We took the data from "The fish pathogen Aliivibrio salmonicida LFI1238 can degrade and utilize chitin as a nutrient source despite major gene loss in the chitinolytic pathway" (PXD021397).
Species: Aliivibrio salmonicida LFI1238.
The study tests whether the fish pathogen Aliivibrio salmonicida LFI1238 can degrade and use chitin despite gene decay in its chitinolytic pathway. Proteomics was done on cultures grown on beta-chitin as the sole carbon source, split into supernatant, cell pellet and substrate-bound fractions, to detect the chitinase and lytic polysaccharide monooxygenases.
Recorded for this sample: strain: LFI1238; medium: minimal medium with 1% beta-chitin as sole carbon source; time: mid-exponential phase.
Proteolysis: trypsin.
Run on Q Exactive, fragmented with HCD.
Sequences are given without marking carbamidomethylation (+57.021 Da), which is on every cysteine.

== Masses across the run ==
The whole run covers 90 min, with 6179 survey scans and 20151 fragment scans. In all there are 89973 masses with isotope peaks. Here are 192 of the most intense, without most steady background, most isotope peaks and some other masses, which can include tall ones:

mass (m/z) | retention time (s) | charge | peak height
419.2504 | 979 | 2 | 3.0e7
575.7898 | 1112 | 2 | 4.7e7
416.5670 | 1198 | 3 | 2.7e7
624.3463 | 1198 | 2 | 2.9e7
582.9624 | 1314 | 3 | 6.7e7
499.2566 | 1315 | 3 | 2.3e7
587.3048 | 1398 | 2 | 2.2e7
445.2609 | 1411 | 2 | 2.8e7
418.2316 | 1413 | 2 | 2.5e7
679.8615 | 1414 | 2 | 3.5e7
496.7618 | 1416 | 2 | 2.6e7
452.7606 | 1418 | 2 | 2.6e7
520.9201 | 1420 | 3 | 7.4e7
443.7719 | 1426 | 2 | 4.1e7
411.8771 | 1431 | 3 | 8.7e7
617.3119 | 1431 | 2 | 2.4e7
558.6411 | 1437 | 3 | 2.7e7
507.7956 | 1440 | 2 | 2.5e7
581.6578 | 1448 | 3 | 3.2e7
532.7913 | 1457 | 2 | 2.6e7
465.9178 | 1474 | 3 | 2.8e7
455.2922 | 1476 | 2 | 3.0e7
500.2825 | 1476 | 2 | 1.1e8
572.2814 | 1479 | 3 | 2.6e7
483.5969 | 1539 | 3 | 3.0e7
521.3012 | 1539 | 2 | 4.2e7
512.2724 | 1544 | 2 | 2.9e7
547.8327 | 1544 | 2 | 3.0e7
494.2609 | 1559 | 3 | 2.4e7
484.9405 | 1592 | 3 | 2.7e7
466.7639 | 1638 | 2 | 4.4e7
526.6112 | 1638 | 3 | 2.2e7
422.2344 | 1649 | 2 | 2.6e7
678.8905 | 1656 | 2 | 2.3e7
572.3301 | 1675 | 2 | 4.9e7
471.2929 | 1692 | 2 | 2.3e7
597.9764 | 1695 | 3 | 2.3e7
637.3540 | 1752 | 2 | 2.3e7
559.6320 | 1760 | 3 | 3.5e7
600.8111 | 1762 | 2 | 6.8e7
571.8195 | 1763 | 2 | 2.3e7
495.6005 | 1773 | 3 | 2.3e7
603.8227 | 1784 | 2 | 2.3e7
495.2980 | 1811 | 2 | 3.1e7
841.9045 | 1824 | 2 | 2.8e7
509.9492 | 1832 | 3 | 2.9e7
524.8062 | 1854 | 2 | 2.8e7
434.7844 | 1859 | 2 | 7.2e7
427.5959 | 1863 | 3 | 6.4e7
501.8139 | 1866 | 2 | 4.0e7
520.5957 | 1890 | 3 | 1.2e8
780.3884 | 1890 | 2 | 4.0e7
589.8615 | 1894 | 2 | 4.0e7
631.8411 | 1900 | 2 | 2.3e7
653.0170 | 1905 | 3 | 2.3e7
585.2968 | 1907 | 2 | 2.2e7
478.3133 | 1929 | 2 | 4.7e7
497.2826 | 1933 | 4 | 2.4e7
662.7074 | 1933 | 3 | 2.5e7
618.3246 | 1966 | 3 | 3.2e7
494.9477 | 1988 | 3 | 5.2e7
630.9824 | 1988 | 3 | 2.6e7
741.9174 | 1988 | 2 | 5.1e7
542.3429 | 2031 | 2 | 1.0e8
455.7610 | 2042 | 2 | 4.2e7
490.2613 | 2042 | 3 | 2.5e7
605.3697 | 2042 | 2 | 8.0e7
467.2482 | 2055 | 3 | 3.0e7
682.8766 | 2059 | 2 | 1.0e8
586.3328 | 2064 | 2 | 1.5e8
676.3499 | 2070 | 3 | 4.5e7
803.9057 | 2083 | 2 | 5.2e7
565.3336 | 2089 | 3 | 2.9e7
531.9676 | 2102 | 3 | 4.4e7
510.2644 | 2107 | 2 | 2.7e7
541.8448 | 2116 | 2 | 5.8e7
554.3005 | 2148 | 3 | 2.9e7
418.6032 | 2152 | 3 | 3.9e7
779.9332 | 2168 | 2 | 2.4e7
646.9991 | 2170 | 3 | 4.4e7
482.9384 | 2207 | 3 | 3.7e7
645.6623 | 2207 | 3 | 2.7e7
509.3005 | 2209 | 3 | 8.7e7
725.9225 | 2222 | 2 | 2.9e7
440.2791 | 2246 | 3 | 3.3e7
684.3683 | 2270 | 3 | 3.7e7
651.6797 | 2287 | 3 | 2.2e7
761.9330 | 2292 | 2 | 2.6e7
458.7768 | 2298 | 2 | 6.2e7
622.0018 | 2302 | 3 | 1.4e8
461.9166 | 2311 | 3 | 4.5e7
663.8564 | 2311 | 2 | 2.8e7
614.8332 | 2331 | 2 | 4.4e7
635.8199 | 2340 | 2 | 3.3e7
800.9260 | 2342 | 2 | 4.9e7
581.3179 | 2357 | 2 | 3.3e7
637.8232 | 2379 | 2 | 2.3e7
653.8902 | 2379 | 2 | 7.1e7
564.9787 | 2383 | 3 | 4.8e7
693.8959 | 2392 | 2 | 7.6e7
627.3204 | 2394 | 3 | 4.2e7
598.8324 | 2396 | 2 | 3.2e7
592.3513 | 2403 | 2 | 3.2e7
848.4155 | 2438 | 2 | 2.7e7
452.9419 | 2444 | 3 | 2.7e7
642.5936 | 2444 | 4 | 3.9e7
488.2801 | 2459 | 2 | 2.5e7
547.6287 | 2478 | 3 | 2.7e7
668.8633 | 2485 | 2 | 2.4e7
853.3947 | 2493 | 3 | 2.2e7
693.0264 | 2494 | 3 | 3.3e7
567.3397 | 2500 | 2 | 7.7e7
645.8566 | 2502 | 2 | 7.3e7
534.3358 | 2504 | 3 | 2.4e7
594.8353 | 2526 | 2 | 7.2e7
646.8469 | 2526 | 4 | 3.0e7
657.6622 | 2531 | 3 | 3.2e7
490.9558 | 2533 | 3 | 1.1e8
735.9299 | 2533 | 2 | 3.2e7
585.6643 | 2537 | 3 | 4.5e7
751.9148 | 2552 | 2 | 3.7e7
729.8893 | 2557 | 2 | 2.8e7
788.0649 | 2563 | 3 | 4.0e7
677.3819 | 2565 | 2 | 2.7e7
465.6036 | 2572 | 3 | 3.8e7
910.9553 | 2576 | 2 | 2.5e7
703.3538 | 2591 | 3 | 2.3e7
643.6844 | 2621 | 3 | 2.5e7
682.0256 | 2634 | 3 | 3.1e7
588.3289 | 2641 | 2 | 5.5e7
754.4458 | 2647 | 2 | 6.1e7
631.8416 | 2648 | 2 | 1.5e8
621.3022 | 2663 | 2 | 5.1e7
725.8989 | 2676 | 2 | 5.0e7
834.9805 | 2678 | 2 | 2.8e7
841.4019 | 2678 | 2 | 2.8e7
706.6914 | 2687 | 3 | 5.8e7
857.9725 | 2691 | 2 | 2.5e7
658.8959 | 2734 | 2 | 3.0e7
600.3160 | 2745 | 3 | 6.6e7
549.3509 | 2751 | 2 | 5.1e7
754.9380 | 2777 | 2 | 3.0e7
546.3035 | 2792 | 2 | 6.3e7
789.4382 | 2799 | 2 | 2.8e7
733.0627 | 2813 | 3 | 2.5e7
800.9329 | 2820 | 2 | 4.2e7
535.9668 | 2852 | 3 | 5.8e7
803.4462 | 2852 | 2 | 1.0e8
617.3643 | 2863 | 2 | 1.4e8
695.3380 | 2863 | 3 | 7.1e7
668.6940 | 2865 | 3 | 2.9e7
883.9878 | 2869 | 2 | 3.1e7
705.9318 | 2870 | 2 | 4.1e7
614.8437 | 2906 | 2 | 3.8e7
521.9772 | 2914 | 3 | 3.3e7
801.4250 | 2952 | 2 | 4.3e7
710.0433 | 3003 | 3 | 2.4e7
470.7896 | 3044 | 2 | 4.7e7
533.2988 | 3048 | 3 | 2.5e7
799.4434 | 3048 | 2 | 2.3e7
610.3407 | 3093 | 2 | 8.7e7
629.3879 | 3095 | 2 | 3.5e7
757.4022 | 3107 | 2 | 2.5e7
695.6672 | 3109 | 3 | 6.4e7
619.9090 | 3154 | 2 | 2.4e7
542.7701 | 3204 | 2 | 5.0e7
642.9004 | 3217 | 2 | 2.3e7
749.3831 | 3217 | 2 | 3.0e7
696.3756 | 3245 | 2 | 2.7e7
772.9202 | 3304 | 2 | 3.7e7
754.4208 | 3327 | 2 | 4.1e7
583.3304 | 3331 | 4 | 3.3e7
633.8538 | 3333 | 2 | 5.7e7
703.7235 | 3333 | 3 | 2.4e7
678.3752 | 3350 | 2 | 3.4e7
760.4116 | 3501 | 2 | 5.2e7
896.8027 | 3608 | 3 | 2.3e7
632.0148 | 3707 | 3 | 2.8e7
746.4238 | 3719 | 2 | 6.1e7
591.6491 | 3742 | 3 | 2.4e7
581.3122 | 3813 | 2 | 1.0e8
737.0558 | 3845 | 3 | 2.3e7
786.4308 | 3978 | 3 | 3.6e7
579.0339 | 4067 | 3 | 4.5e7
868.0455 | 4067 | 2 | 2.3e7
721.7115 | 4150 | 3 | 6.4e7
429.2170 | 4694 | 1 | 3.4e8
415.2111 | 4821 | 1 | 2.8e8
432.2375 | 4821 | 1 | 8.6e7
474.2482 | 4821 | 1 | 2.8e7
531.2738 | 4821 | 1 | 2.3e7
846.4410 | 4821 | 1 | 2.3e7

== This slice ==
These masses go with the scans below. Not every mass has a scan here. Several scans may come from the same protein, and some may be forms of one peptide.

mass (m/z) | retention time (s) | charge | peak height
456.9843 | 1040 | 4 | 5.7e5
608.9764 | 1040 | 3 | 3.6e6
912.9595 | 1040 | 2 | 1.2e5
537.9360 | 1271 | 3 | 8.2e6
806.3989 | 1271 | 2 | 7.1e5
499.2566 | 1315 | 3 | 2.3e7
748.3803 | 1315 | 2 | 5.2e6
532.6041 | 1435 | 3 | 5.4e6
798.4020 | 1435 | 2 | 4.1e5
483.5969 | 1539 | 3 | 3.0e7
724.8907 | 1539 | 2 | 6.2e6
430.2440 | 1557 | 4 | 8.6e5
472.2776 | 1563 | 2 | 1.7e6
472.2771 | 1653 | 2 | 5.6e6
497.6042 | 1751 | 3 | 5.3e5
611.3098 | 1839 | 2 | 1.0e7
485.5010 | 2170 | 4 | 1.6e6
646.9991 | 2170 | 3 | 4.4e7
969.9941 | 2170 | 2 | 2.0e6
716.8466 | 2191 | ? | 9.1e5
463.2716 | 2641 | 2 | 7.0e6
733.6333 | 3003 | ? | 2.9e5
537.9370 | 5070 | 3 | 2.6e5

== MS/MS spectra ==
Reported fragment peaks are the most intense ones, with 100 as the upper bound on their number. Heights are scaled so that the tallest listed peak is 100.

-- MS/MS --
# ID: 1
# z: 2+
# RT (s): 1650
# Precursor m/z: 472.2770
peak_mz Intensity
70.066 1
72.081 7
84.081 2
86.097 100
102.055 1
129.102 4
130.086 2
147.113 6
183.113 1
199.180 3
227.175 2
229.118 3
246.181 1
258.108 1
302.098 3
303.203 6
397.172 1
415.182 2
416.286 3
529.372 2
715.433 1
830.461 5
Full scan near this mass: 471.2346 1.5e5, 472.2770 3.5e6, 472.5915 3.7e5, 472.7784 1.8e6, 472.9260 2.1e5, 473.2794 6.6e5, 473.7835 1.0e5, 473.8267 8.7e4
Rank 1: LN[+0.9840]GEIIGVK
How sure: 0.99
Could also be: none
Protein: Translation initiation factor IF-3 (infC, B6EN33)
Explained peaks: imm V (72.08), imm K-NH3 (84.08), imm L/I (86.10), imm E (102.06), y(1)-H2O (129.10), y(1)-NH3 (130.09), y(1) (147.11), internal-II-CO (199.18), internal-II (227.18), b(2) (229.12), y(2) (246.18), internal-N[+0.9840]GE (302.10), y(3) (303.20), b(4)-H2O (397.17), b(4) (415.18), y(4) (416.29), y(5) (529.37), y(7) (715.43), y(8) (830.46)

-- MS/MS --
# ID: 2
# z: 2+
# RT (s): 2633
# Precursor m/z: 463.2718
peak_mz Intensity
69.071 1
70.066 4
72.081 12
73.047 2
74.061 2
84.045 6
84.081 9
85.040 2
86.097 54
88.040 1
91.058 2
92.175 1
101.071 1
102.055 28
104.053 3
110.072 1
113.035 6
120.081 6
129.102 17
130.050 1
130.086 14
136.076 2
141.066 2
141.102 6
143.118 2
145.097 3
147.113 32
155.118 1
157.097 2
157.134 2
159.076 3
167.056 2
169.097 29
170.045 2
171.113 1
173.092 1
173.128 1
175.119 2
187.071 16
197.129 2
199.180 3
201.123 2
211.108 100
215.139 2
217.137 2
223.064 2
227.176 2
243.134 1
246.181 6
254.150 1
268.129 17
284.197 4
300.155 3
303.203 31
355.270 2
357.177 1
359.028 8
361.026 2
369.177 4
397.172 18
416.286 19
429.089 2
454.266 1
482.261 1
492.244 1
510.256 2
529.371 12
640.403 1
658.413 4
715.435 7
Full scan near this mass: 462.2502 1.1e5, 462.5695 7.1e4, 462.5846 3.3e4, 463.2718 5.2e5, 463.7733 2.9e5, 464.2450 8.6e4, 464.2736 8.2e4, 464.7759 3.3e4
Relative to scan 1, the neutral mass is about 18.01 Da lighter. Recurring here: scan 1's y(1), y(2), y(3), y(4), y(5) and y(7). Moved by the same mass: scan 1's b(2) to 211.11, b(4) to 397.17.
Rank 1: LN[-17.0265]GEIIGVK
How sure: 0.75
Could also be: none
Protein: Translation initiation factor IF-3 (infC, B6EN33), if the peptide is right
Explained peaks: imm V (72.08), imm E-H2O (84.05), imm K-NH3 (84.08), imm L/I (86.10), imm E (102.06), y(1)-H2O (129.10), y(1)-NH3 (130.09), internal-IG-CO (143.12), y(1) (147.11), internal-GV (157.10), internal-GE-CO (159.08), internal-IG (171.11), internal-GE (187.07), internal-II-CO (199.18), b(2) (211.11), internal-EI-CO (215.14), internal-II (227.18), internal-EI (243.13), y(2) (246.18), b(3) (268.13), internal-IIG (284.20), internal-GEI (300.16), y(3) (303.20), a(4) (369.18), b(4) (397.17), y(4) (416.29), prec-H2O^2+ (454.27), a(5) (482.26), b(5)-H2O (492.24), b(5) (510.26), y(5) (529.37), y(6)-H2O (640.40), y(6) (658.41), y(7) (715.44)

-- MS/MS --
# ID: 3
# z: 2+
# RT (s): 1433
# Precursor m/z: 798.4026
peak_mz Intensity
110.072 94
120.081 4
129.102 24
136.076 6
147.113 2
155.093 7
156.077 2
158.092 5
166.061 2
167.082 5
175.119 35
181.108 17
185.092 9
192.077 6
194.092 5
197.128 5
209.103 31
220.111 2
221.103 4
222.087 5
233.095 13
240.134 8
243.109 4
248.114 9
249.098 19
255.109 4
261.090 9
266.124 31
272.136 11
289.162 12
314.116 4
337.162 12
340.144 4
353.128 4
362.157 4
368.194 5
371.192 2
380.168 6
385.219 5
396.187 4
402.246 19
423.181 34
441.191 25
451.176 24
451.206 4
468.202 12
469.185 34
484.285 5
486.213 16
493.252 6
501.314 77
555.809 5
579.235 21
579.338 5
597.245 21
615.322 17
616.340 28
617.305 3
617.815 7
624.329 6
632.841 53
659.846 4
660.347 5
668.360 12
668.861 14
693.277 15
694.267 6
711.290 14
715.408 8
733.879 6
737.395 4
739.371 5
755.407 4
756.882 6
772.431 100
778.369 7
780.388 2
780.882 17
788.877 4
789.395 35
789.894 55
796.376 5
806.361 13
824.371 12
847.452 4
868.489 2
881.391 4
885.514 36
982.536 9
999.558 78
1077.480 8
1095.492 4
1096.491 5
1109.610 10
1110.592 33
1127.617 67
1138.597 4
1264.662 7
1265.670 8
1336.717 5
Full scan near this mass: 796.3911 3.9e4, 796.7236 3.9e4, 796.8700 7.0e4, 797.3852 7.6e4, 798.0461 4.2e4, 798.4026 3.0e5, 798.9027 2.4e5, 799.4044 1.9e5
Rank 1: EMAHQNIGVDVLNR
How sure: 0.99
Could also be: none
Protein: Translation initiation factor IF-3 (infC, B6EN33)
Explained peaks: imm H (110.07), y(1)-NH3 (158.09), y(1) (175.12), internal-AH-CO (181.11), internal-AH (209.10), a(2) (233.10), internal-QN (243.11), b(2) (261.09), internal-HQ (266.12), y(2)-NH3 (272.14), y(2) (289.16), b(3)-H2O (314.12), internal-AHQ (337.16), internal-MAH (340.14), internal-GVDV (371.19), internal-HQN (380.17), y(3)-NH3 (385.22), y(3) (402.25), a(4) (441.19), b(4)-H2O (451.18), internal-AHQN (451.21), internal-MAHQ (468.20), b(4) (469.19), y(4)-NH3 (484.29), internal-HQNI (493.25), y(4) (501.31), b(5)-H2O (579.24), b(5) (597.25), y(5) (616.34), y(11)-NH3^2+ (624.33), y(11)^2+ (632.84), y(12)-NH3^2+ (659.85), y(12)-NH3^2+ isotope (660.35), y(12)^2+ (668.36), y(12)^2+ isotope (668.86), b(6)-H2O (693.28), b(6)-NH3 (694.27), b(6) (711.29), y(6) (715.41), y(13)^2+ (733.88), y(7)-NH3 (755.41), y(7) (772.43), prec-H2O^2+ (789.40), prec-NH3^2+ (789.89), a(7) (796.38), b(7)-H2O (806.36), b(7) (824.37), y(8)-NH3 (868.49), b(8) (881.39), y(8) (885.51), y(9)-NH3 (982.54), y(9) (999.56), b(10)-H2O (1077.48), b(10) (1095.49), b(10) isotope (1096.49), y(10)-H2O (1109.61), y(10)-NH3 (1110.59), y(10) (1127.62)

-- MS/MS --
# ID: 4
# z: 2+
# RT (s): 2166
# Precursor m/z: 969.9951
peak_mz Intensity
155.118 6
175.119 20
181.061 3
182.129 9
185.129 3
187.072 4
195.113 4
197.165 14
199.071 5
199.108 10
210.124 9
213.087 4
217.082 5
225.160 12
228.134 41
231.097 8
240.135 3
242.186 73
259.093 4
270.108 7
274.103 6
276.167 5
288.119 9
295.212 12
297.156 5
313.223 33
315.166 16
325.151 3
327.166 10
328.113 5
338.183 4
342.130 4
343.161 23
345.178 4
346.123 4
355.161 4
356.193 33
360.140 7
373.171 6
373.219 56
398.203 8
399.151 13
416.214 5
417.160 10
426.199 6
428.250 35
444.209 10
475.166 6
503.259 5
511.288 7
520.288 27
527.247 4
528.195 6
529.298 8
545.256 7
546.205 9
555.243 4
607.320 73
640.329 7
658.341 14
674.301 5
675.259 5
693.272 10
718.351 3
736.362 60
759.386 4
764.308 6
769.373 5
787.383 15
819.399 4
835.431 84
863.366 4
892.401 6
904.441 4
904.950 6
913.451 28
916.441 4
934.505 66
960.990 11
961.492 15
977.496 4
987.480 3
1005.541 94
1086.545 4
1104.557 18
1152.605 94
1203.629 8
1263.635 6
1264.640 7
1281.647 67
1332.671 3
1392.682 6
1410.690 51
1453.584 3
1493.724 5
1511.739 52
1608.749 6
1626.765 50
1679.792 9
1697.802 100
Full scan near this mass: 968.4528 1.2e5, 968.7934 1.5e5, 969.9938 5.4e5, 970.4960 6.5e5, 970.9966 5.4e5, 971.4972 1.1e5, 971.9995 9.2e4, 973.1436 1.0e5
Rank 1: LKADTEEFAVVESFPTR
How sure: 0.99
Could also be: none
Protein: Translation initiation factor IF-3 (infC, B6EN33)
Explained peaks: y(1) (175.12), internal-AD (187.07), internal-DT-H2O (199.07), internal-PT (199.11), internal-TE-H2O (213.09), internal-DT (217.08), b(2)-NH3 (225.16), internal-TE (231.10), b(2) (242.19), internal-EE (259.09), internal-ADT-H2O (270.11), y(2) (276.17), internal-ADT (288.12), b(3)-H2O (295.21), b(3) (313.22), internal-KAD (315.17), internal-DTE-H2O (328.11), internal-TEE-H2O (342.13), internal-DTE (346.12), y(3)-NH3 (356.19), internal-TEE (360.14), y(3) (373.22), internal-KADT (416.21), internal-ADTE (417.16), b(4) (428.25), internal-DTEE (475.17), y(4)-NH3 (503.26), b(5)-H2O (511.29), y(4) (520.29), b(5) (529.30), y(5) (607.32), b(6)-H2O (640.33), b(6) (658.34), y(6)-H2O (718.35), y(6) (736.36), a(7) (759.39), b(7)-H2O (769.37), b(7) (787.38), y(7) (835.43), y(16)-H2O^2+ (904.44), y(16)-H2O^2+ isotope (904.95), y(16)^2+ (913.45), b(8)-H2O (916.44), y(8) (934.51), prec-H2O^2+ (960.99), prec-H2O^2+ isotope (961.49), b(9)-H2O (987.48), y(9) (1005.54), b(10)-H2O (1086.55), b(10) (1104.56), y(10) (1152.61), b(11) (1203.63), y(11)-H2O (1263.64), y(11)-H2O isotope (1264.64), y(11) (1281.65), b(12) (1332.67), y(12)-H2O (1392.68), y(12) (1410.69), y(13)-H2O (1493.72), y(13) (1511.74), y(14)-H2O (1608.75), y(14) (1626.77), y(15)-H2O (1679.79), y(15) (1697.80)

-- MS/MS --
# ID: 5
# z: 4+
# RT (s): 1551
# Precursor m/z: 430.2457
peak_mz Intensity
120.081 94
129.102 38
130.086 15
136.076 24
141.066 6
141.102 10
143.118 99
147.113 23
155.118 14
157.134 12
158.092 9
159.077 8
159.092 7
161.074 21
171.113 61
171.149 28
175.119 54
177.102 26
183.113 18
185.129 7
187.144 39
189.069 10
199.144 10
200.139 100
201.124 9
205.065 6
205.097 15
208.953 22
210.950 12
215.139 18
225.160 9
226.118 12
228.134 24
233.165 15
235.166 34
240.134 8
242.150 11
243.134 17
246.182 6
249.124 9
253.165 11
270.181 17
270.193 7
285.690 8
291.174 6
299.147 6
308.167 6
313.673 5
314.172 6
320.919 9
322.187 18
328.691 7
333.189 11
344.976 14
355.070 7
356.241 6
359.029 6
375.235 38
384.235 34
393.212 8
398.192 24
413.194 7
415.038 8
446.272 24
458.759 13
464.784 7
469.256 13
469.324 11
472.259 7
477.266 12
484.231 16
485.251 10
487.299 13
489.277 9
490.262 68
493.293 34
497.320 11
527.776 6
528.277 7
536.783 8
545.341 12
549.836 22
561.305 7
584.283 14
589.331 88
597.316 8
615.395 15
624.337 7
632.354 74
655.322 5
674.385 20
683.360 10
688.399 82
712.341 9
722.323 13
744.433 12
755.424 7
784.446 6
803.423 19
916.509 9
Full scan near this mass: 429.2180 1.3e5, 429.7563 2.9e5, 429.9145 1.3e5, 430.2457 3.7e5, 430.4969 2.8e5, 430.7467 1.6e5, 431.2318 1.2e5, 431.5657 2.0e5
Rank 1: LRNLTGFLEEGNKVK
How sure: 0.99
Could also be: none
Protein: Translation initiation factor IF-3 (infC, B6EN33)
Explained peaks: imm F (120.08), y(1)-H2O (129.10), y(1)-NH3 (130.09), y(1) (147.11), y(2) (246.18), b(2)-NH3 (253.17), b(2) (270.19), b(5)-NH3^2+ (291.17), y(6)-H2O^2+ (328.69), a(3) (356.24), b(3) (384.24), y(8)^2+ (458.76), a(4) (469.32), b(4) (497.32), y(5) (545.34), y(6) (674.39), b(7)-H2O (784.45), y(7) (803.42), y(8) (916.51)

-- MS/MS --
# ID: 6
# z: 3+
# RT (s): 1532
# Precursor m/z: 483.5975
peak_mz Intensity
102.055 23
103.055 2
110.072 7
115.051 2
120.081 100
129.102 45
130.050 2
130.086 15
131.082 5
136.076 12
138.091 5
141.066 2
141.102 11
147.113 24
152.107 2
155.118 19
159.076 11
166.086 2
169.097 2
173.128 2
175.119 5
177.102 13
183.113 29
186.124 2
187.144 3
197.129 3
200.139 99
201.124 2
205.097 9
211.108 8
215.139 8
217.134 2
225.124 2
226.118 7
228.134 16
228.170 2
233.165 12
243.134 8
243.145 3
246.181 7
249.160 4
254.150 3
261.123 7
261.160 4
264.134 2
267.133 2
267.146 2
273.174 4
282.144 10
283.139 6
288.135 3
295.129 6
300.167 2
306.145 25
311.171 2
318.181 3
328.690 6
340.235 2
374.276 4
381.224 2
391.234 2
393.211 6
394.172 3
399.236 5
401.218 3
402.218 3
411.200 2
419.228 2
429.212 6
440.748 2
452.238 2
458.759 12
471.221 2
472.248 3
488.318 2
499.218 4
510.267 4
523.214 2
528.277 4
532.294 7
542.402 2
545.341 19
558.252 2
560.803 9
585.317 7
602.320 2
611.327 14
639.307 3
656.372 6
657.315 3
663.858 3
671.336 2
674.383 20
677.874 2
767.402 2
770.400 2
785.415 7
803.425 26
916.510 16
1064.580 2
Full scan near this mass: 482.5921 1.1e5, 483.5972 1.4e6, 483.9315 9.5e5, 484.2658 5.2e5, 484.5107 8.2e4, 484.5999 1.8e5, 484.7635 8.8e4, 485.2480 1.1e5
Relative to scan 5, the neutral mass is about 269.18 Da lighter. The peaks in common include that scan's y(1), y(2), y(5), y(6), y(7), y(8) and y(8)^2+. Shifted by that mass: scan 5's b(4) to 228.13 (b(2) here).
Rank 1: NLTGFLEEGNKVK
How sure: 0.99
Could also be: none
Protein: Translation initiation factor IF-3 (infC, B6EN33)
Explained peaks: imm E (102.06), imm F (120.08), y(1)-H2O (129.10), y(1)-NH3 (130.09), internal-TG-CO (131.08), internal-TG-H2O (141.07), y(1) (147.11), internal-TG (159.08), internal-GF-CO (177.10), internal-LT-CO (187.14), internal-LT-H2O (197.13), a(2) (200.14), internal-GF (205.10), b(2)-NH3 (211.11), internal-LT (215.14), internal-LE-H2O (225.12), b(2) (228.13), y(2)-H2O (228.17), internal-FL-CO (233.17), internal-LE (243.13), internal-NK (243.15), y(2) (246.18), internal-FL (261.16), y(5)^2+ (273.17), internal-TGF-H2O (288.14), internal-GNK (300.17), internal-TGF (306.15), b(3)-H2O (311.17), internal-GFL (318.18), y(6)-H2O^2+ (328.69), y(3) (374.28), y(7)-H2O^2+ (393.21), internal-GNKV (399.24), y(7)^2+ (402.22), internal-LTGF (419.23), internal-EGNK (429.21), y(8)^2+ (458.76), y(4) (488.32), y(9)^2+ (532.29), y(5) (545.34), y(10)^2+ (560.80), y(11)-H2O^2+ (602.32), y(11)^2+ (611.33), y(6)-H2O (656.37), y(6) (674.38), y(7)-H2O (785.42), y(7) (803.43), y(8) (916.51)

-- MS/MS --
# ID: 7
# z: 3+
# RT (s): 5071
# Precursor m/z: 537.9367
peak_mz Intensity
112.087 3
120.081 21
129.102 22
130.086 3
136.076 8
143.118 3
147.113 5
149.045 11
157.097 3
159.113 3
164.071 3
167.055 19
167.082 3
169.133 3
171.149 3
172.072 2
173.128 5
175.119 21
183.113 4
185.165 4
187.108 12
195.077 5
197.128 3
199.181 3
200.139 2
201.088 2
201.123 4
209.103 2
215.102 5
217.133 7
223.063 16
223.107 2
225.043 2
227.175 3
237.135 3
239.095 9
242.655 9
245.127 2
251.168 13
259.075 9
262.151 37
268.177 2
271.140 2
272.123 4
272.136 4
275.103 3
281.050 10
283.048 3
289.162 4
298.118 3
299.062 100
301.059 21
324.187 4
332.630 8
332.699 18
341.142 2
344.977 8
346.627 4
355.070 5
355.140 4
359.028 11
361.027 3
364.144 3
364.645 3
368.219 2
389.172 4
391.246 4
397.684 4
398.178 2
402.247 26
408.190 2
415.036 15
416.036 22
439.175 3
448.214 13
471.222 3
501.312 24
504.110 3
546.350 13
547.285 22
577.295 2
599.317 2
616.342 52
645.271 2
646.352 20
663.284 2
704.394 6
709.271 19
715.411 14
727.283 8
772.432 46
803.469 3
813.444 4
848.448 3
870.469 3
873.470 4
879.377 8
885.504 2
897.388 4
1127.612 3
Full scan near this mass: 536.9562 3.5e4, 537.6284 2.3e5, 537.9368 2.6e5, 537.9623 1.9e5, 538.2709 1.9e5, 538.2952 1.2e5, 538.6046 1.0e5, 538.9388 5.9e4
Against scan 3, the neutral mass is about 16.00 Da heavier. The peaks in common include that scan's y(1), y(2), y(3), y(4), y(5), y(6), y(7) and y(10). Shifted by that mass: that scan's b(6) to 727.28, b(8) to 897.39.
Rank 1: EM[+15.9949]AHQNIGVDVLNR
How sure: 0.99
Could also be: none
Protein: Translation initiation factor IF-3 (infC, B6EN33)
Explained peaks: imm R-NH3 (112.09), y(1) (175.12), b(2)-H2O (259.08), internal-GVD (272.12), y(2)-NH3 (272.14), y(2) (289.16), b(5)-H2O^2+ (298.12), b(6)-H2O^2+ (355.14), b(6)^2+ (364.14), y(3) (402.25), y(4) (501.31), y(5)-NH3 (599.32), y(5) (616.34), b(6)-CH4SO (663.28), b(6)-H2O (709.27), y(6) (715.41), b(6) (727.28), y(7) (772.43), b(8)-H2O (879.38), b(8) (897.39), y(10) (1127.61)

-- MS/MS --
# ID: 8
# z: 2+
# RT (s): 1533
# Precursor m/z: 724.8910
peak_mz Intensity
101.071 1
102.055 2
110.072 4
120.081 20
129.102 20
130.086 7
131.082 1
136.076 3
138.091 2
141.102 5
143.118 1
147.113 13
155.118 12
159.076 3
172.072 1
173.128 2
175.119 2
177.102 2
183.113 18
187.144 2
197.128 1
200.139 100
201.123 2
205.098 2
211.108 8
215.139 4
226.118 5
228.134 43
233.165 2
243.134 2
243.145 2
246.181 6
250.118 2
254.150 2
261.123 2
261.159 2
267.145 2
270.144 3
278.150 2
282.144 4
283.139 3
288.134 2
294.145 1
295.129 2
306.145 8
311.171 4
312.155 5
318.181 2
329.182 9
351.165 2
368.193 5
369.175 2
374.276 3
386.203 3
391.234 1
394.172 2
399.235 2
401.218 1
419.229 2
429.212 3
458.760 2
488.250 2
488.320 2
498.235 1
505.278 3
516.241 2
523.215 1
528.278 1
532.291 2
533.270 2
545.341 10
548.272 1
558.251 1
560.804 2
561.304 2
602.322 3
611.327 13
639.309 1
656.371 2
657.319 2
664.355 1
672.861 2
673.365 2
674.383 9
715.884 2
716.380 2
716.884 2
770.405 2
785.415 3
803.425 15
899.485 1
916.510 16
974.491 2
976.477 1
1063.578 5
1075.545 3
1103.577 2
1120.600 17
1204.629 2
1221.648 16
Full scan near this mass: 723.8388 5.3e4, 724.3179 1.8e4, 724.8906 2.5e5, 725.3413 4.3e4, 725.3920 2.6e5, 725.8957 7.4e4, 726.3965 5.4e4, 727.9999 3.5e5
Same neutral mass as scan 6, at another charge and at about the same time. The peaks in common include that scan's y(5), y(6), y(7), y(8), y(8)^2+, y(9)^2+, y(10)^2+ and y(11)^2+.
Rank 1: NLTGFLEEGNKVK
How sure: 0.99
Could also be: none
Protein: Translation initiation factor IF-3 (infC, B6EN33)
Explained peaks: imm E (102.06), imm F (120.08), y(1)-H2O (129.10), y(1)-NH3 (130.09), internal-TG-CO (131.08), y(1) (147.11), internal-TG (159.08), internal-GN (172.07), internal-GF-CO (177.10), internal-LT-CO (187.14), internal-LT-H2O (197.13), a(2) (200.14), internal-GF (205.10), b(2)-NH3 (211.11), internal-LT (215.14), b(2) (228.13), internal-FL-CO (233.17), internal-LE (243.13), internal-NK (243.15), y(2) (246.18), internal-FL (261.16), internal-TGF-H2O (288.13), internal-TGF (306.15), b(3)-H2O (311.17), b(3)-NH3 (312.16), internal-GFL (318.18), b(3) (329.18), b(4)-H2O (368.19), b(4)-NH3 (369.18), y(3) (374.28), b(4) (386.20), internal-GNKV (399.24), internal-LTGF (419.23), internal-EGNK (429.21), y(8)^2+ (458.76), y(4) (488.32), a(5) (505.28), b(5)-NH3 (516.24), y(9)^2+ (532.29), b(5) (533.27), y(5) (545.34), y(10)^2+ (560.80), y(10)^2+ isotope (561.30), y(11)-H2O^2+ (602.32), y(11)^2+ (611.33), y(6)-H2O (656.37), y(6) (674.38), prec-H2O^2+ (715.88), prec-NH3^2+ (716.38), prec-NH3^2+ isotope (716.88), y(7)-H2O (785.42), y(7) (803.43), y(8)-NH3 (899.49), y(8) (916.51), y(9) (1063.58), y(10)-NH3 (1103.58), y(10) (1120.60), y(11)-NH3 (1204.63), y(11) (1221.65)

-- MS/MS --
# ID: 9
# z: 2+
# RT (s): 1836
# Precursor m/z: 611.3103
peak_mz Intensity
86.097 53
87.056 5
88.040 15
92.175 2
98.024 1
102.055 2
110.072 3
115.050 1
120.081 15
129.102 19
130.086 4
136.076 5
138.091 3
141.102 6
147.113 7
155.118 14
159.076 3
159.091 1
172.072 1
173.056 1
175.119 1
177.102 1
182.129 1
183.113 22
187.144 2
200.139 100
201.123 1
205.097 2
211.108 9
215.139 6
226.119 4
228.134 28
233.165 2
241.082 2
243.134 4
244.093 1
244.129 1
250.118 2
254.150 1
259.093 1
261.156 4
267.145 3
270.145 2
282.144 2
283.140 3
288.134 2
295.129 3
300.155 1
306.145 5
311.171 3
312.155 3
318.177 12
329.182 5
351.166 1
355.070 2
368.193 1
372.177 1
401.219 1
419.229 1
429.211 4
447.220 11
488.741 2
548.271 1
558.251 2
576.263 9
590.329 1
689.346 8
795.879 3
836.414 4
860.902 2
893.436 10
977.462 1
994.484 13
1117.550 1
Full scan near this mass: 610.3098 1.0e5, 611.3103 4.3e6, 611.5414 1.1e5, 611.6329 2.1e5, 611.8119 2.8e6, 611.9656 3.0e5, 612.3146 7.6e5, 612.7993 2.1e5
Compared with scan 8, this peptide measures about 227.16 Da lighter. Shared peaks include that scan's b(2), b(3) and y(1). Moved by the same mass: scan 8's y(4) to 261.16 (y(2) here), y(5) to 318.18 (y(3) here), y(6) to 447.22 (y(4) here), y(7) to 576.26 (y(5) here), y(8) to 689.35 (y(6) here).
Rank 1: NLTGFLEEGNK
How sure: 0.99
Could also be: none
Protein: Translation initiation factor IF-3 (infC, B6EN33)
Explained peaks: imm L/I (86.10), a(1) (87.06), imm E (102.06), imm F (120.08), y(1)-H2O (129.10), y(1)-NH3 (130.09), y(1) (147.11), internal-TG (159.08), internal-GN (172.07), internal-GF-CO (177.10), internal-LT-CO (187.14), a(2) (200.14), internal-GF (205.10), b(2)-NH3 (211.11), internal-LT (215.14), b(2) (228.13), internal-EE-H2O (241.08), internal-LE (243.13), y(2)-NH3 (244.13), internal-EE (259.09), y(2) (261.16), internal-TGF-H2O (288.13), internal-TGF (306.15), b(3)-H2O (311.17), b(3)-NH3 (312.16), y(3) (318.18), b(3) (329.18), b(4)-H2O (368.19), internal-LEE (372.18), internal-LTGF (419.23), y(4)-H2O (429.21), y(4) (447.22), y(9)-H2O^2+ (488.74), y(5)-H2O (558.25), y(5) (576.26), y(6) (689.35), y(7) (836.41), y(8) (893.44), y(9)-NH3 (977.46), y(9) (994.48)

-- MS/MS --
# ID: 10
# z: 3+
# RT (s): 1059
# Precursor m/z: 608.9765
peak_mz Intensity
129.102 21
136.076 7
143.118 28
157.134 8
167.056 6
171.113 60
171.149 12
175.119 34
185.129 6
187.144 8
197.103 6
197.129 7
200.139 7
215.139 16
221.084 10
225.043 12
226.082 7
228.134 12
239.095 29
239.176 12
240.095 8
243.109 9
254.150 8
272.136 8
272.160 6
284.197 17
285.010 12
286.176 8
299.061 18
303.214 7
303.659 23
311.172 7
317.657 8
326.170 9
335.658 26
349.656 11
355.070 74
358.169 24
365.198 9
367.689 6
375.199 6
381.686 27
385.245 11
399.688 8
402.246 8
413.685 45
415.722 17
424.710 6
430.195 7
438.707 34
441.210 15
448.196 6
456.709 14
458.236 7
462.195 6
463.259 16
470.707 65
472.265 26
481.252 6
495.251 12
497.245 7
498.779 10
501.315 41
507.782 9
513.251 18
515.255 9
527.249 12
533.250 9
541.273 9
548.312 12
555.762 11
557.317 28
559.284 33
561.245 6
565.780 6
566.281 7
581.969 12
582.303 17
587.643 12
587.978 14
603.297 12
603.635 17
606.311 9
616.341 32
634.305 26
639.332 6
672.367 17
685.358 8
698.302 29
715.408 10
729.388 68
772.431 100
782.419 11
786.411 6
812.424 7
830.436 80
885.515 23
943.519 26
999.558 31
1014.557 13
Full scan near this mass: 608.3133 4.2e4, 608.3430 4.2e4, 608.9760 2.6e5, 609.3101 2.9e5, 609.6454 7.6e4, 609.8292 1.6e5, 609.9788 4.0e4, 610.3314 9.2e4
Against scan 7, this peptide measures about 213.12 Da heavier. Recurring here: that scan's y(1), y(3), y(4), y(5), y(6) and y(7). Moved by the same mass, divided by the ion's charge: that scan's b(6)^2+ to 470.71 (b(8)^2+ here).
Rank 1: GREM[+15.9949]AHQNIGVDVLNR
How sure: 0.99
Could also be: none
Protein: Translation initiation factor IF-3 (infC, B6EN33)
Explained peaks: y(1) (175.12), b(2)-NH3 (197.10), y(2)-NH3 (272.14), b(6)^2+ (349.66), y(3) (402.25), b(7)^2+ (413.69), b(8)-NH3^2+ (462.20), b(8)^2+ (470.71), b(5)-CH4SO (497.25), y(4) (501.32), b(9)^2+ (527.25), a(5) (533.25), b(10)^2+ (555.76), b(5) (561.25), prec-CH4SO^3+ (587.64), prec-CH4SO^3+ isotope (587.98), prec-NH3^3+ (603.30), prec-NH3^3+ isotope (603.64), y(5) (616.34), b(6)-CH4SO (634.31), b(6) (698.30), y(6) (715.41), y(7) (772.43), y(8) (885.52), y(9) (999.56)

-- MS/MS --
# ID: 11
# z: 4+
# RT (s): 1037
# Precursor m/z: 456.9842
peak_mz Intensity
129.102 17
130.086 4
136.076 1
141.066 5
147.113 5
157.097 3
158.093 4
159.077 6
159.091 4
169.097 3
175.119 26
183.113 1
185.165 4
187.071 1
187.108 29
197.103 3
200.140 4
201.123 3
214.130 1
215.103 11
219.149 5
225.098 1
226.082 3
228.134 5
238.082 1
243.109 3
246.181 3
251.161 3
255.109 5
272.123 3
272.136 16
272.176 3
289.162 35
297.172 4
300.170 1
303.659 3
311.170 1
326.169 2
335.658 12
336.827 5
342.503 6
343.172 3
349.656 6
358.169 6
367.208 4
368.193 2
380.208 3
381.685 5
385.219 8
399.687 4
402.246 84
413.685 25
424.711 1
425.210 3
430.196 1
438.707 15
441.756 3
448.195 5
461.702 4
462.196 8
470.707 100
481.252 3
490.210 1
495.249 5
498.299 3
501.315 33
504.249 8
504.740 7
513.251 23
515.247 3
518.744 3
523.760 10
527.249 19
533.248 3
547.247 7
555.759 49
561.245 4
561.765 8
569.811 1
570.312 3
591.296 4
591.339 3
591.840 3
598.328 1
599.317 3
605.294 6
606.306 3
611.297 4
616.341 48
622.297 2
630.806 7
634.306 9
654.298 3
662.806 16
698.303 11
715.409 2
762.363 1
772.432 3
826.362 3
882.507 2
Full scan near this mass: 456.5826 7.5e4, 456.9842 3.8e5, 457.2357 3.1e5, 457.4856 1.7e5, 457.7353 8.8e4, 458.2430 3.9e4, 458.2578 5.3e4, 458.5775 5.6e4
The same neutral mass as scan 10, at another charge and at about the same time. Recurring here: scan 10's b(9)^2+, b(10)^2+, y(1), y(3), y(4), y(5), y(6) and y(7).
Rank 1: GREM[+15.9949]AHQNIGVDVLNR
How sure: 0.99
Could also be: none
Protein: Translation initiation factor IF-3 (infC, B6EN33)
Explained peaks: internal-GV-CO (129.10), internal-GV (157.10), y(1)-NH3 (158.09), y(1) (175.12), internal-VD-CO (187.11), b(2)-NH3 (197.10), internal-NI-CO (200.14), b(2) (214.13), internal-VD (215.10), internal-NI (228.13), internal-QN (243.11), y(4)^2+ (251.16), b(5)-H2O^2+ (272.12), y(2)-NH3 (272.14), y(2) (289.16), b(3) (343.17), b(6)^2+ (349.66), y(3)-NH3 (385.22), y(3) (402.25), b(7)^2+ (413.69), b(8)-H2O^2+ (461.70), b(8)-NH3^2+ (462.20), b(8)^2+ (470.71), b(4) (490.21), y(4) (501.32), b(9)^2+ (527.25), a(5) (533.25), b(10)-NH3^2+ (547.25), b(10)^2+ (555.76), b(5) (561.25), y(5)-H2O (598.33), y(5)-NH3 (599.32), b(11)^2+ (605.29), y(5) (616.34), b(6)-CH4SO (634.31), b(12)-NH3^2+ (654.30), b(12)^2+ (662.81), b(6) (698.30), y(6) (715.41), b(7)-CH4SO (762.36), y(7) (772.43), b(7) (826.36)

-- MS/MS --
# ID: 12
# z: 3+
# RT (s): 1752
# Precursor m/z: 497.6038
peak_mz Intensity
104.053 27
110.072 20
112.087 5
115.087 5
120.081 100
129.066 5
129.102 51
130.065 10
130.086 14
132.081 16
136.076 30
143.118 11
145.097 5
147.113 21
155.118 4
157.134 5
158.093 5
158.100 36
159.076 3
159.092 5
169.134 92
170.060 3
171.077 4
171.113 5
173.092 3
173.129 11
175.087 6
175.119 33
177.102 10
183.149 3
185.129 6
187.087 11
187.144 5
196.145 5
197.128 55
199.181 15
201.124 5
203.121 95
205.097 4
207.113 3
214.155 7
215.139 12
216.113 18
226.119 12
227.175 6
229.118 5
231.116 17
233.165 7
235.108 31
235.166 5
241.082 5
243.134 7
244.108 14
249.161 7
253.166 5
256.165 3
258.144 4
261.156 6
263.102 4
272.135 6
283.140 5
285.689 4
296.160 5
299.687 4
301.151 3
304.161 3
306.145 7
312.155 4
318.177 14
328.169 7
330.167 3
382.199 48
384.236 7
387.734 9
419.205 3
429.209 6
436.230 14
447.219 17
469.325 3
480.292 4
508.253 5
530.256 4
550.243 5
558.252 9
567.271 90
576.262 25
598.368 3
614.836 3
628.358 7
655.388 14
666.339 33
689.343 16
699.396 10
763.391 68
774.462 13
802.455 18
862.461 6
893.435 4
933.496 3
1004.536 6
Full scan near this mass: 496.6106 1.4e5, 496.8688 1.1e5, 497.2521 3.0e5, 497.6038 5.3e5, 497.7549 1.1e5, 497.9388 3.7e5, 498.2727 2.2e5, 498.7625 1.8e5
Against scan 5, this peptide measures about 227.16 Da lighter. Shared peaks include that scan's b(3) and y(1). Shifted by that mass: scan 5's y(5) to 318.18 (y(3) here), y(6) to 447.22 (y(4) here), y(7) to 576.26 (y(5) here), y(8) to 689.34 (y(6) here).
Rank 1: LRNLTGFLEEGNK
How sure: 0.99
Could also be: none
Protein: Translation initiation factor IF-3 (infC, B6EN33)
Explained peaks: imm R-NH3 (112.09), imm F (120.08), y(1)-H2O (129.10), y(1)-NH3 (130.09), y(1) (147.11), b(4)^2+ (249.16), b(2)-NH3 (253.17), y(2) (261.16), b(5)^2+ (299.69), y(3)-NH3 (301.15), internal-TGF (306.15), y(3) (318.18), b(3) (384.24), y(4)-H2O (429.21), y(4) (447.22), b(4)-NH3 (480.29), y(5)-H2O (558.25), y(5) (576.26), b(5) (598.37), b(6) (655.39), y(6) (689.34), a(7) (774.46), b(7) (802.46), y(8) (893.44)

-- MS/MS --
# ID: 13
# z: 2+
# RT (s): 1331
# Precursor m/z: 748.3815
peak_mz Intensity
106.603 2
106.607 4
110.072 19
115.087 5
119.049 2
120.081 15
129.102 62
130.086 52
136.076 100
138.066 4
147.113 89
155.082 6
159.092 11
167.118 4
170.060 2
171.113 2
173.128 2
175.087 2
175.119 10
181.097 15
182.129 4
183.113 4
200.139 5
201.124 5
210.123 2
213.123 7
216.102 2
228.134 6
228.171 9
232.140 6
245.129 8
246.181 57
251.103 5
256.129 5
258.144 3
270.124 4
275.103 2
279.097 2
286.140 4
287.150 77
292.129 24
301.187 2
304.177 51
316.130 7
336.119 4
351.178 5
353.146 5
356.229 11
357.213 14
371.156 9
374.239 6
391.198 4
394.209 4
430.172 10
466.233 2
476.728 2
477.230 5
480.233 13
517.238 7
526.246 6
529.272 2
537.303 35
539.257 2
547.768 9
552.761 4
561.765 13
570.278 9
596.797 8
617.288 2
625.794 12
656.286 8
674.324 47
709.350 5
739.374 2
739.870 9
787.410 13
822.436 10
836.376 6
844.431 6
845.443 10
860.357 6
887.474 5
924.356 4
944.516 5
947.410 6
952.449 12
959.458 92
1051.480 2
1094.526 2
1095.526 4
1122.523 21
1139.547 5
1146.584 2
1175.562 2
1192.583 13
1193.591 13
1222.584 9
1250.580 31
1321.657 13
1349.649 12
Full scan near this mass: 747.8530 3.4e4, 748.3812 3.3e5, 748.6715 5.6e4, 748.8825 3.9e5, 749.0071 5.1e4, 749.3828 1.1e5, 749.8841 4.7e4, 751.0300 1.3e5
Rank 1: FRPGTDIGDYQVK
How sure: 0.99
Could also be: none
Protein: Translation initiation factor IF-3 (infC, B6EN33)
Explained peaks: imm F (120.08), y(1)-H2O (129.10), y(1)-NH3 (130.09), imm Y (136.08), y(1) (147.11), internal-PG (155.08), internal-IG (171.11), internal-QV-CO (200.14), internal-QV (228.13), y(2)-H2O (228.17), y(2) (246.18), internal-DY-CO (251.10), internal-PGT (256.13), internal-DY (279.10), internal-DIG (286.14), b(2)-NH3 (287.15), internal-YQ (292.13), b(2) (304.18), internal-GDY (336.12), y(3)-H2O (356.23), y(3)-NH3 (357.21), internal-PGTD (371.16), y(3) (374.24), internal-YQV (391.20), b(7)^2+ (394.21), b(9)^2+ (480.23), y(4) (537.30), b(10)-H2O^2+ (552.76), b(10)^2+ (561.77), y(11)^2+ (596.80), b(11)^2+ (625.79), b(6) (674.32), y(6) (709.35), prec-H2O^2+ (739.37), prec-NH3^2+ (739.87), b(7) (787.41), y(7) (822.44), b(8) (844.43), b(9) (959.46), a(10) (1094.53), y(10) (1095.53), b(10) (1122.52), y(11)-NH3 (1175.56), y(11) (1192.58), y(11) isotope (1193.59), a(11) (1222.58), b(11) (1250.58), a(12) (1321.66), b(12) (1349.65)

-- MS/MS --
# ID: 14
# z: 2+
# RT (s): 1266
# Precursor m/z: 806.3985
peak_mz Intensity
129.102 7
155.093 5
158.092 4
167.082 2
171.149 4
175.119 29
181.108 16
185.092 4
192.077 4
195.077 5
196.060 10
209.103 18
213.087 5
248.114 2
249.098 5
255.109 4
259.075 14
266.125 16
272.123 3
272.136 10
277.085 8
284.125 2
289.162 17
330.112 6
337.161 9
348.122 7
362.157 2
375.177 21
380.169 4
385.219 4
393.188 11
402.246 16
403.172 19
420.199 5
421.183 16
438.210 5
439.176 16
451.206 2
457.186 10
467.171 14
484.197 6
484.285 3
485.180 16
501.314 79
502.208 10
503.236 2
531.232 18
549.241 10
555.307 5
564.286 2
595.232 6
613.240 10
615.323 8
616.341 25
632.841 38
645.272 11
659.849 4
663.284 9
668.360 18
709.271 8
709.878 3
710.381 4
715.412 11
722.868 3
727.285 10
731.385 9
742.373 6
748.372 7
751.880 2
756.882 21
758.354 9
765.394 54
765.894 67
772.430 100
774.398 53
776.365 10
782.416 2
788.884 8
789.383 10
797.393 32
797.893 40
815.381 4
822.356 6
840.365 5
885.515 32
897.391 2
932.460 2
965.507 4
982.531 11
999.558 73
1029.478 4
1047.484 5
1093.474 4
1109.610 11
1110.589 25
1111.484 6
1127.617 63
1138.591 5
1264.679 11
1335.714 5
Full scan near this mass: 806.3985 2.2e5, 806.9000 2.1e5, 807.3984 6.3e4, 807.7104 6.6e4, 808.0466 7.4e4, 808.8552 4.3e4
The same neutral mass as scan 7, in a different charge state, but 63 min earlier. The peaks in common include scan 7's y(1), y(2), y(3), y(4), y(5), y(6), y(7) and y(10).
Rank 1: EM[+15.9949]AHQNIGVDVLNR
How sure: 0.99
Could also be: none
Protein: Translation initiation factor IF-3 (infC, B6EN33)
Explained peaks: y(1)-NH3 (158.09), y(1) (175.12), internal-AH-CO (181.11), internal-AH (209.10), b(2)-CH4SO (213.09), b(2)-H2O (259.08), internal-HQ (266.13), internal-GVD (272.12), y(2)-NH3 (272.14), b(2) (277.09), b(3)-CH4SO (284.13), y(2) (289.16), b(3)-H2O (330.11), internal-AHQ (337.16), b(3) (348.12), internal-HQN (380.17), y(3)-NH3 (385.22), y(3) (402.25), b(4)-CH4SO (421.18), internal-AHQN (451.21), a(4) (457.19), b(4)-H2O (467.17), internal-M[+15.9949]AHQ (484.20), y(4)-NH3 (484.29), b(4) (485.18), y(4) (501.31), b(5)-CH4SO (549.24), y(10)-H2O^2+ (555.31), b(5)-H2O (595.23), b(5) (613.24), y(5) (616.34), y(11)^2+ (632.84), y(12)-NH3^2+ (659.85), b(6)-CH4SO (663.28), y(12)^2+ (668.36), b(6)-H2O (709.27), y(6) (715.41), b(6) (727.29), y(7) (772.43), prec-CH4SO^2+ (774.40), b(7)-CH4SO (776.37), prec-H2O^2+ (797.39), prec-NH3^2+ (797.89), b(7)-H2O (822.36), b(7) (840.37), y(8) (885.52), b(8) (897.39), b(9)-CH4SO (932.46), y(9)-NH3 (982.53), y(9) (999.56), b(10)-CH4SO (1047.48), b(10)-H2O (1093.47), y(10)-H2O (1109.61), y(10)-NH3 (1110.59), b(10) (1111.48), y(10) (1127.62), y(11) (1264.68), y(12) (1335.71)

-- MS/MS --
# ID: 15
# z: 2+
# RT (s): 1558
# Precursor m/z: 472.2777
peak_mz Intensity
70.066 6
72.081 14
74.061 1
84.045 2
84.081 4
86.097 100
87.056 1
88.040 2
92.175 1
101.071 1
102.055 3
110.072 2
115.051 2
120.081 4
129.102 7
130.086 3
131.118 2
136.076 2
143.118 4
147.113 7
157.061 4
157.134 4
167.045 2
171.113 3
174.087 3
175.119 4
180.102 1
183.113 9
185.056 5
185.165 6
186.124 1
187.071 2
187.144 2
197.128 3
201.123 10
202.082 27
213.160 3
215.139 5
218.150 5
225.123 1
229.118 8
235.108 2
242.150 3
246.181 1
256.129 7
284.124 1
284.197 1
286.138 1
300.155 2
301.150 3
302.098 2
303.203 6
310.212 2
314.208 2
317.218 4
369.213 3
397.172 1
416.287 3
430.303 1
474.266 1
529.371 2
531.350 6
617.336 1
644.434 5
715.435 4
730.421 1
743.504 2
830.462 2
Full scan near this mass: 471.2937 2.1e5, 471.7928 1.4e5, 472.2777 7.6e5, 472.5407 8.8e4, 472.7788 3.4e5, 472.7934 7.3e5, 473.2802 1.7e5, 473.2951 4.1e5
Same precursor as scan 1, but 2 min earlier. Shared peaks include that scan's b(2), y(1), y(2), y(3), y(4), y(5), y(7) and y(8).
Rank 1: LN[+0.9840]GEIIGVK
How sure: 0.98
Could also be: none
Protein: Translation initiation factor IF-3 (infC, B6EN33)
Explained peaks: imm V (72.08), imm E-H2O (84.05), imm K-NH3 (84.08), imm L/I (86.10), imm E (102.06), y(1)-H2O (129.10), y(1)-NH3 (130.09), internal-IG-CO (143.12), y(1) (147.11), internal-IG (171.11), internal-GE (187.07), a(2) (201.12), b(2) (229.12), y(2) (246.18), internal-IIG (284.20), b(3) (286.14), internal-GEI (300.16), internal-N[+0.9840]GE (302.10), y(3) (303.20), b(4)-H2O (397.17), y(4) (416.29), y(5) (529.37), y(7) (715.44), y(8) (830.46)

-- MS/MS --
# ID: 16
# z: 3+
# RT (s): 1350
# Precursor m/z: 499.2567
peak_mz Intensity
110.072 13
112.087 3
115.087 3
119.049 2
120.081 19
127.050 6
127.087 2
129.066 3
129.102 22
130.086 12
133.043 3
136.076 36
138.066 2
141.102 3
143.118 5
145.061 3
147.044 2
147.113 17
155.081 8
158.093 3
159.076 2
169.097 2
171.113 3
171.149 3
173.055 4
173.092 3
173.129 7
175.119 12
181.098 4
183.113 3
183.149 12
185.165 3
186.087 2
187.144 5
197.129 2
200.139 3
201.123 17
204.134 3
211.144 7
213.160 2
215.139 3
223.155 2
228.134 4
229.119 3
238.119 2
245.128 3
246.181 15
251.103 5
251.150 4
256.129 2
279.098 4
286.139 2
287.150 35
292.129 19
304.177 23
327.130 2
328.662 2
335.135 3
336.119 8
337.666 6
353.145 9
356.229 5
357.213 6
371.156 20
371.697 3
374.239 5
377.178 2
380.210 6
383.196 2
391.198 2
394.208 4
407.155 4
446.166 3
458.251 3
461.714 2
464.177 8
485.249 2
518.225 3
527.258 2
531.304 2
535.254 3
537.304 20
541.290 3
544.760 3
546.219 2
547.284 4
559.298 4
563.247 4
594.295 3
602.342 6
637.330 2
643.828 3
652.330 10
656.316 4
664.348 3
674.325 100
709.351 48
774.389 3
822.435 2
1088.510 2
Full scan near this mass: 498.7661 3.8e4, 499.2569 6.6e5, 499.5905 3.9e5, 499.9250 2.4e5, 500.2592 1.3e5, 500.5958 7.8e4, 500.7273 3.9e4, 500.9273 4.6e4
Same neutral mass as scan 13, at another charge and at about the same time. The peaks in common include that scan's b(6), b(7)^2+, y(1), y(2), y(3), y(4), y(6) and y(7).
Rank 1: FRPGTDIGDYQVK
How sure: 0.99
Could also be: none
Protein: Translation initiation factor IF-3 (infC, B6EN33)
Explained peaks: imm R-NH3 (112.09), imm F (120.08), internal-PG-CO (127.09), y(1)-H2O (129.10), y(1)-NH3 (130.09), imm Y (136.08), internal-IG-CO (143.12), internal-GD-CO (145.06), y(1) (147.11), internal-PG (155.08), internal-GT (159.08), internal-IG (171.11), internal-GD (173.06), internal-QV-CO (200.14), internal-DI-CO (201.12), internal-QV (228.13), internal-DI (229.12), internal-PGT-H2O (238.12), y(2) (246.18), internal-DY-CO (251.10), internal-PGT (256.13), internal-DY (279.10), internal-DIG (286.14), b(2)-NH3 (287.15), internal-YQ (292.13), b(2) (304.18), b(6)-H2O^2+ (328.66), internal-GDY (336.12), b(6)^2+ (337.67), y(3)-H2O (356.23), y(3)-NH3 (357.21), internal-PGTD (371.16), y(3) (374.24), internal-YQV (391.20), b(7)^2+ (394.21), internal-DYQ (407.16), b(4) (458.25), internal-GDYQ (464.18), a(5) (531.30), y(4) (537.30), b(5)-H2O (541.29), b(5) (559.30), y(5) (652.33), b(6)-H2O (656.32), b(6) (674.33), y(6) (709.35), y(7) (822.44)

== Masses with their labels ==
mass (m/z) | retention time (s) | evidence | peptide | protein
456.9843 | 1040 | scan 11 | GREM[+15.9949]AHQNIGVDVLNR | infC
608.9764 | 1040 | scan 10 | GREM[+15.9949]AHQNIGVDVLNR | infC
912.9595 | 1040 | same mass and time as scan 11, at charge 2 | GREM[+15.9949]AHQNIGVDVLNR | infC
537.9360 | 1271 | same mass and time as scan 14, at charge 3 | EM[+15.9949]AHQNIGVDVLNR | infC
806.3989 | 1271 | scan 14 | EM[+15.9949]AHQNIGVDVLNR | infC
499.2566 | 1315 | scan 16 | FRPGTDIGDYQVK | infC
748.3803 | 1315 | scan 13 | FRPGTDIGDYQVK | infC
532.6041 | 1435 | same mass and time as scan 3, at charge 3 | EMAHQNIGVDVLNR | infC
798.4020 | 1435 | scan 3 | EMAHQNIGVDVLNR | infC
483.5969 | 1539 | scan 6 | NLTGFLEEGNKVK | infC
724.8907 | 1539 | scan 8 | NLTGFLEEGNKVK | infC
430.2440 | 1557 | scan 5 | LRNLTGFLEEGNKVK | infC
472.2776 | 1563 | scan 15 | LN[+0.9840]GEIIGVK | infC
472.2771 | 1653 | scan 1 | LN[+0.9840]GEIIGVK | infC
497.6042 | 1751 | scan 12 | LRNLTGFLEEGNK | infC
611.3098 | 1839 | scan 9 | NLTGFLEEGNK | infC
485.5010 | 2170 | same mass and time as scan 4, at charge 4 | LKADTEEFAVVESFPTR | infC
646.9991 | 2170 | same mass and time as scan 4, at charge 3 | LKADTEEFAVVESFPTR | infC
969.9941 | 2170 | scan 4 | LKADTEEFAVVESFPTR | infC
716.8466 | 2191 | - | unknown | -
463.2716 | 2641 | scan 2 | LN[-17.0265]GEIIGVK (uncertain) | infC, if the peptide is right
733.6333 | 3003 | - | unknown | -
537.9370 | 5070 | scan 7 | EM[+15.9949]AHQNIGVDVLNR | infC

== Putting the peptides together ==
- Scans 1, 3, 4, 5, 6, 7, 8, 9, 10, 11, 12, 13, 14, 15 and 16: 9 peptides of Translation initiation factor IF-3 (infC, B6EN33). These scans cover residues 18-26, 102-129 and 136-168 of its 183 residues. Scan 2 may belong here too.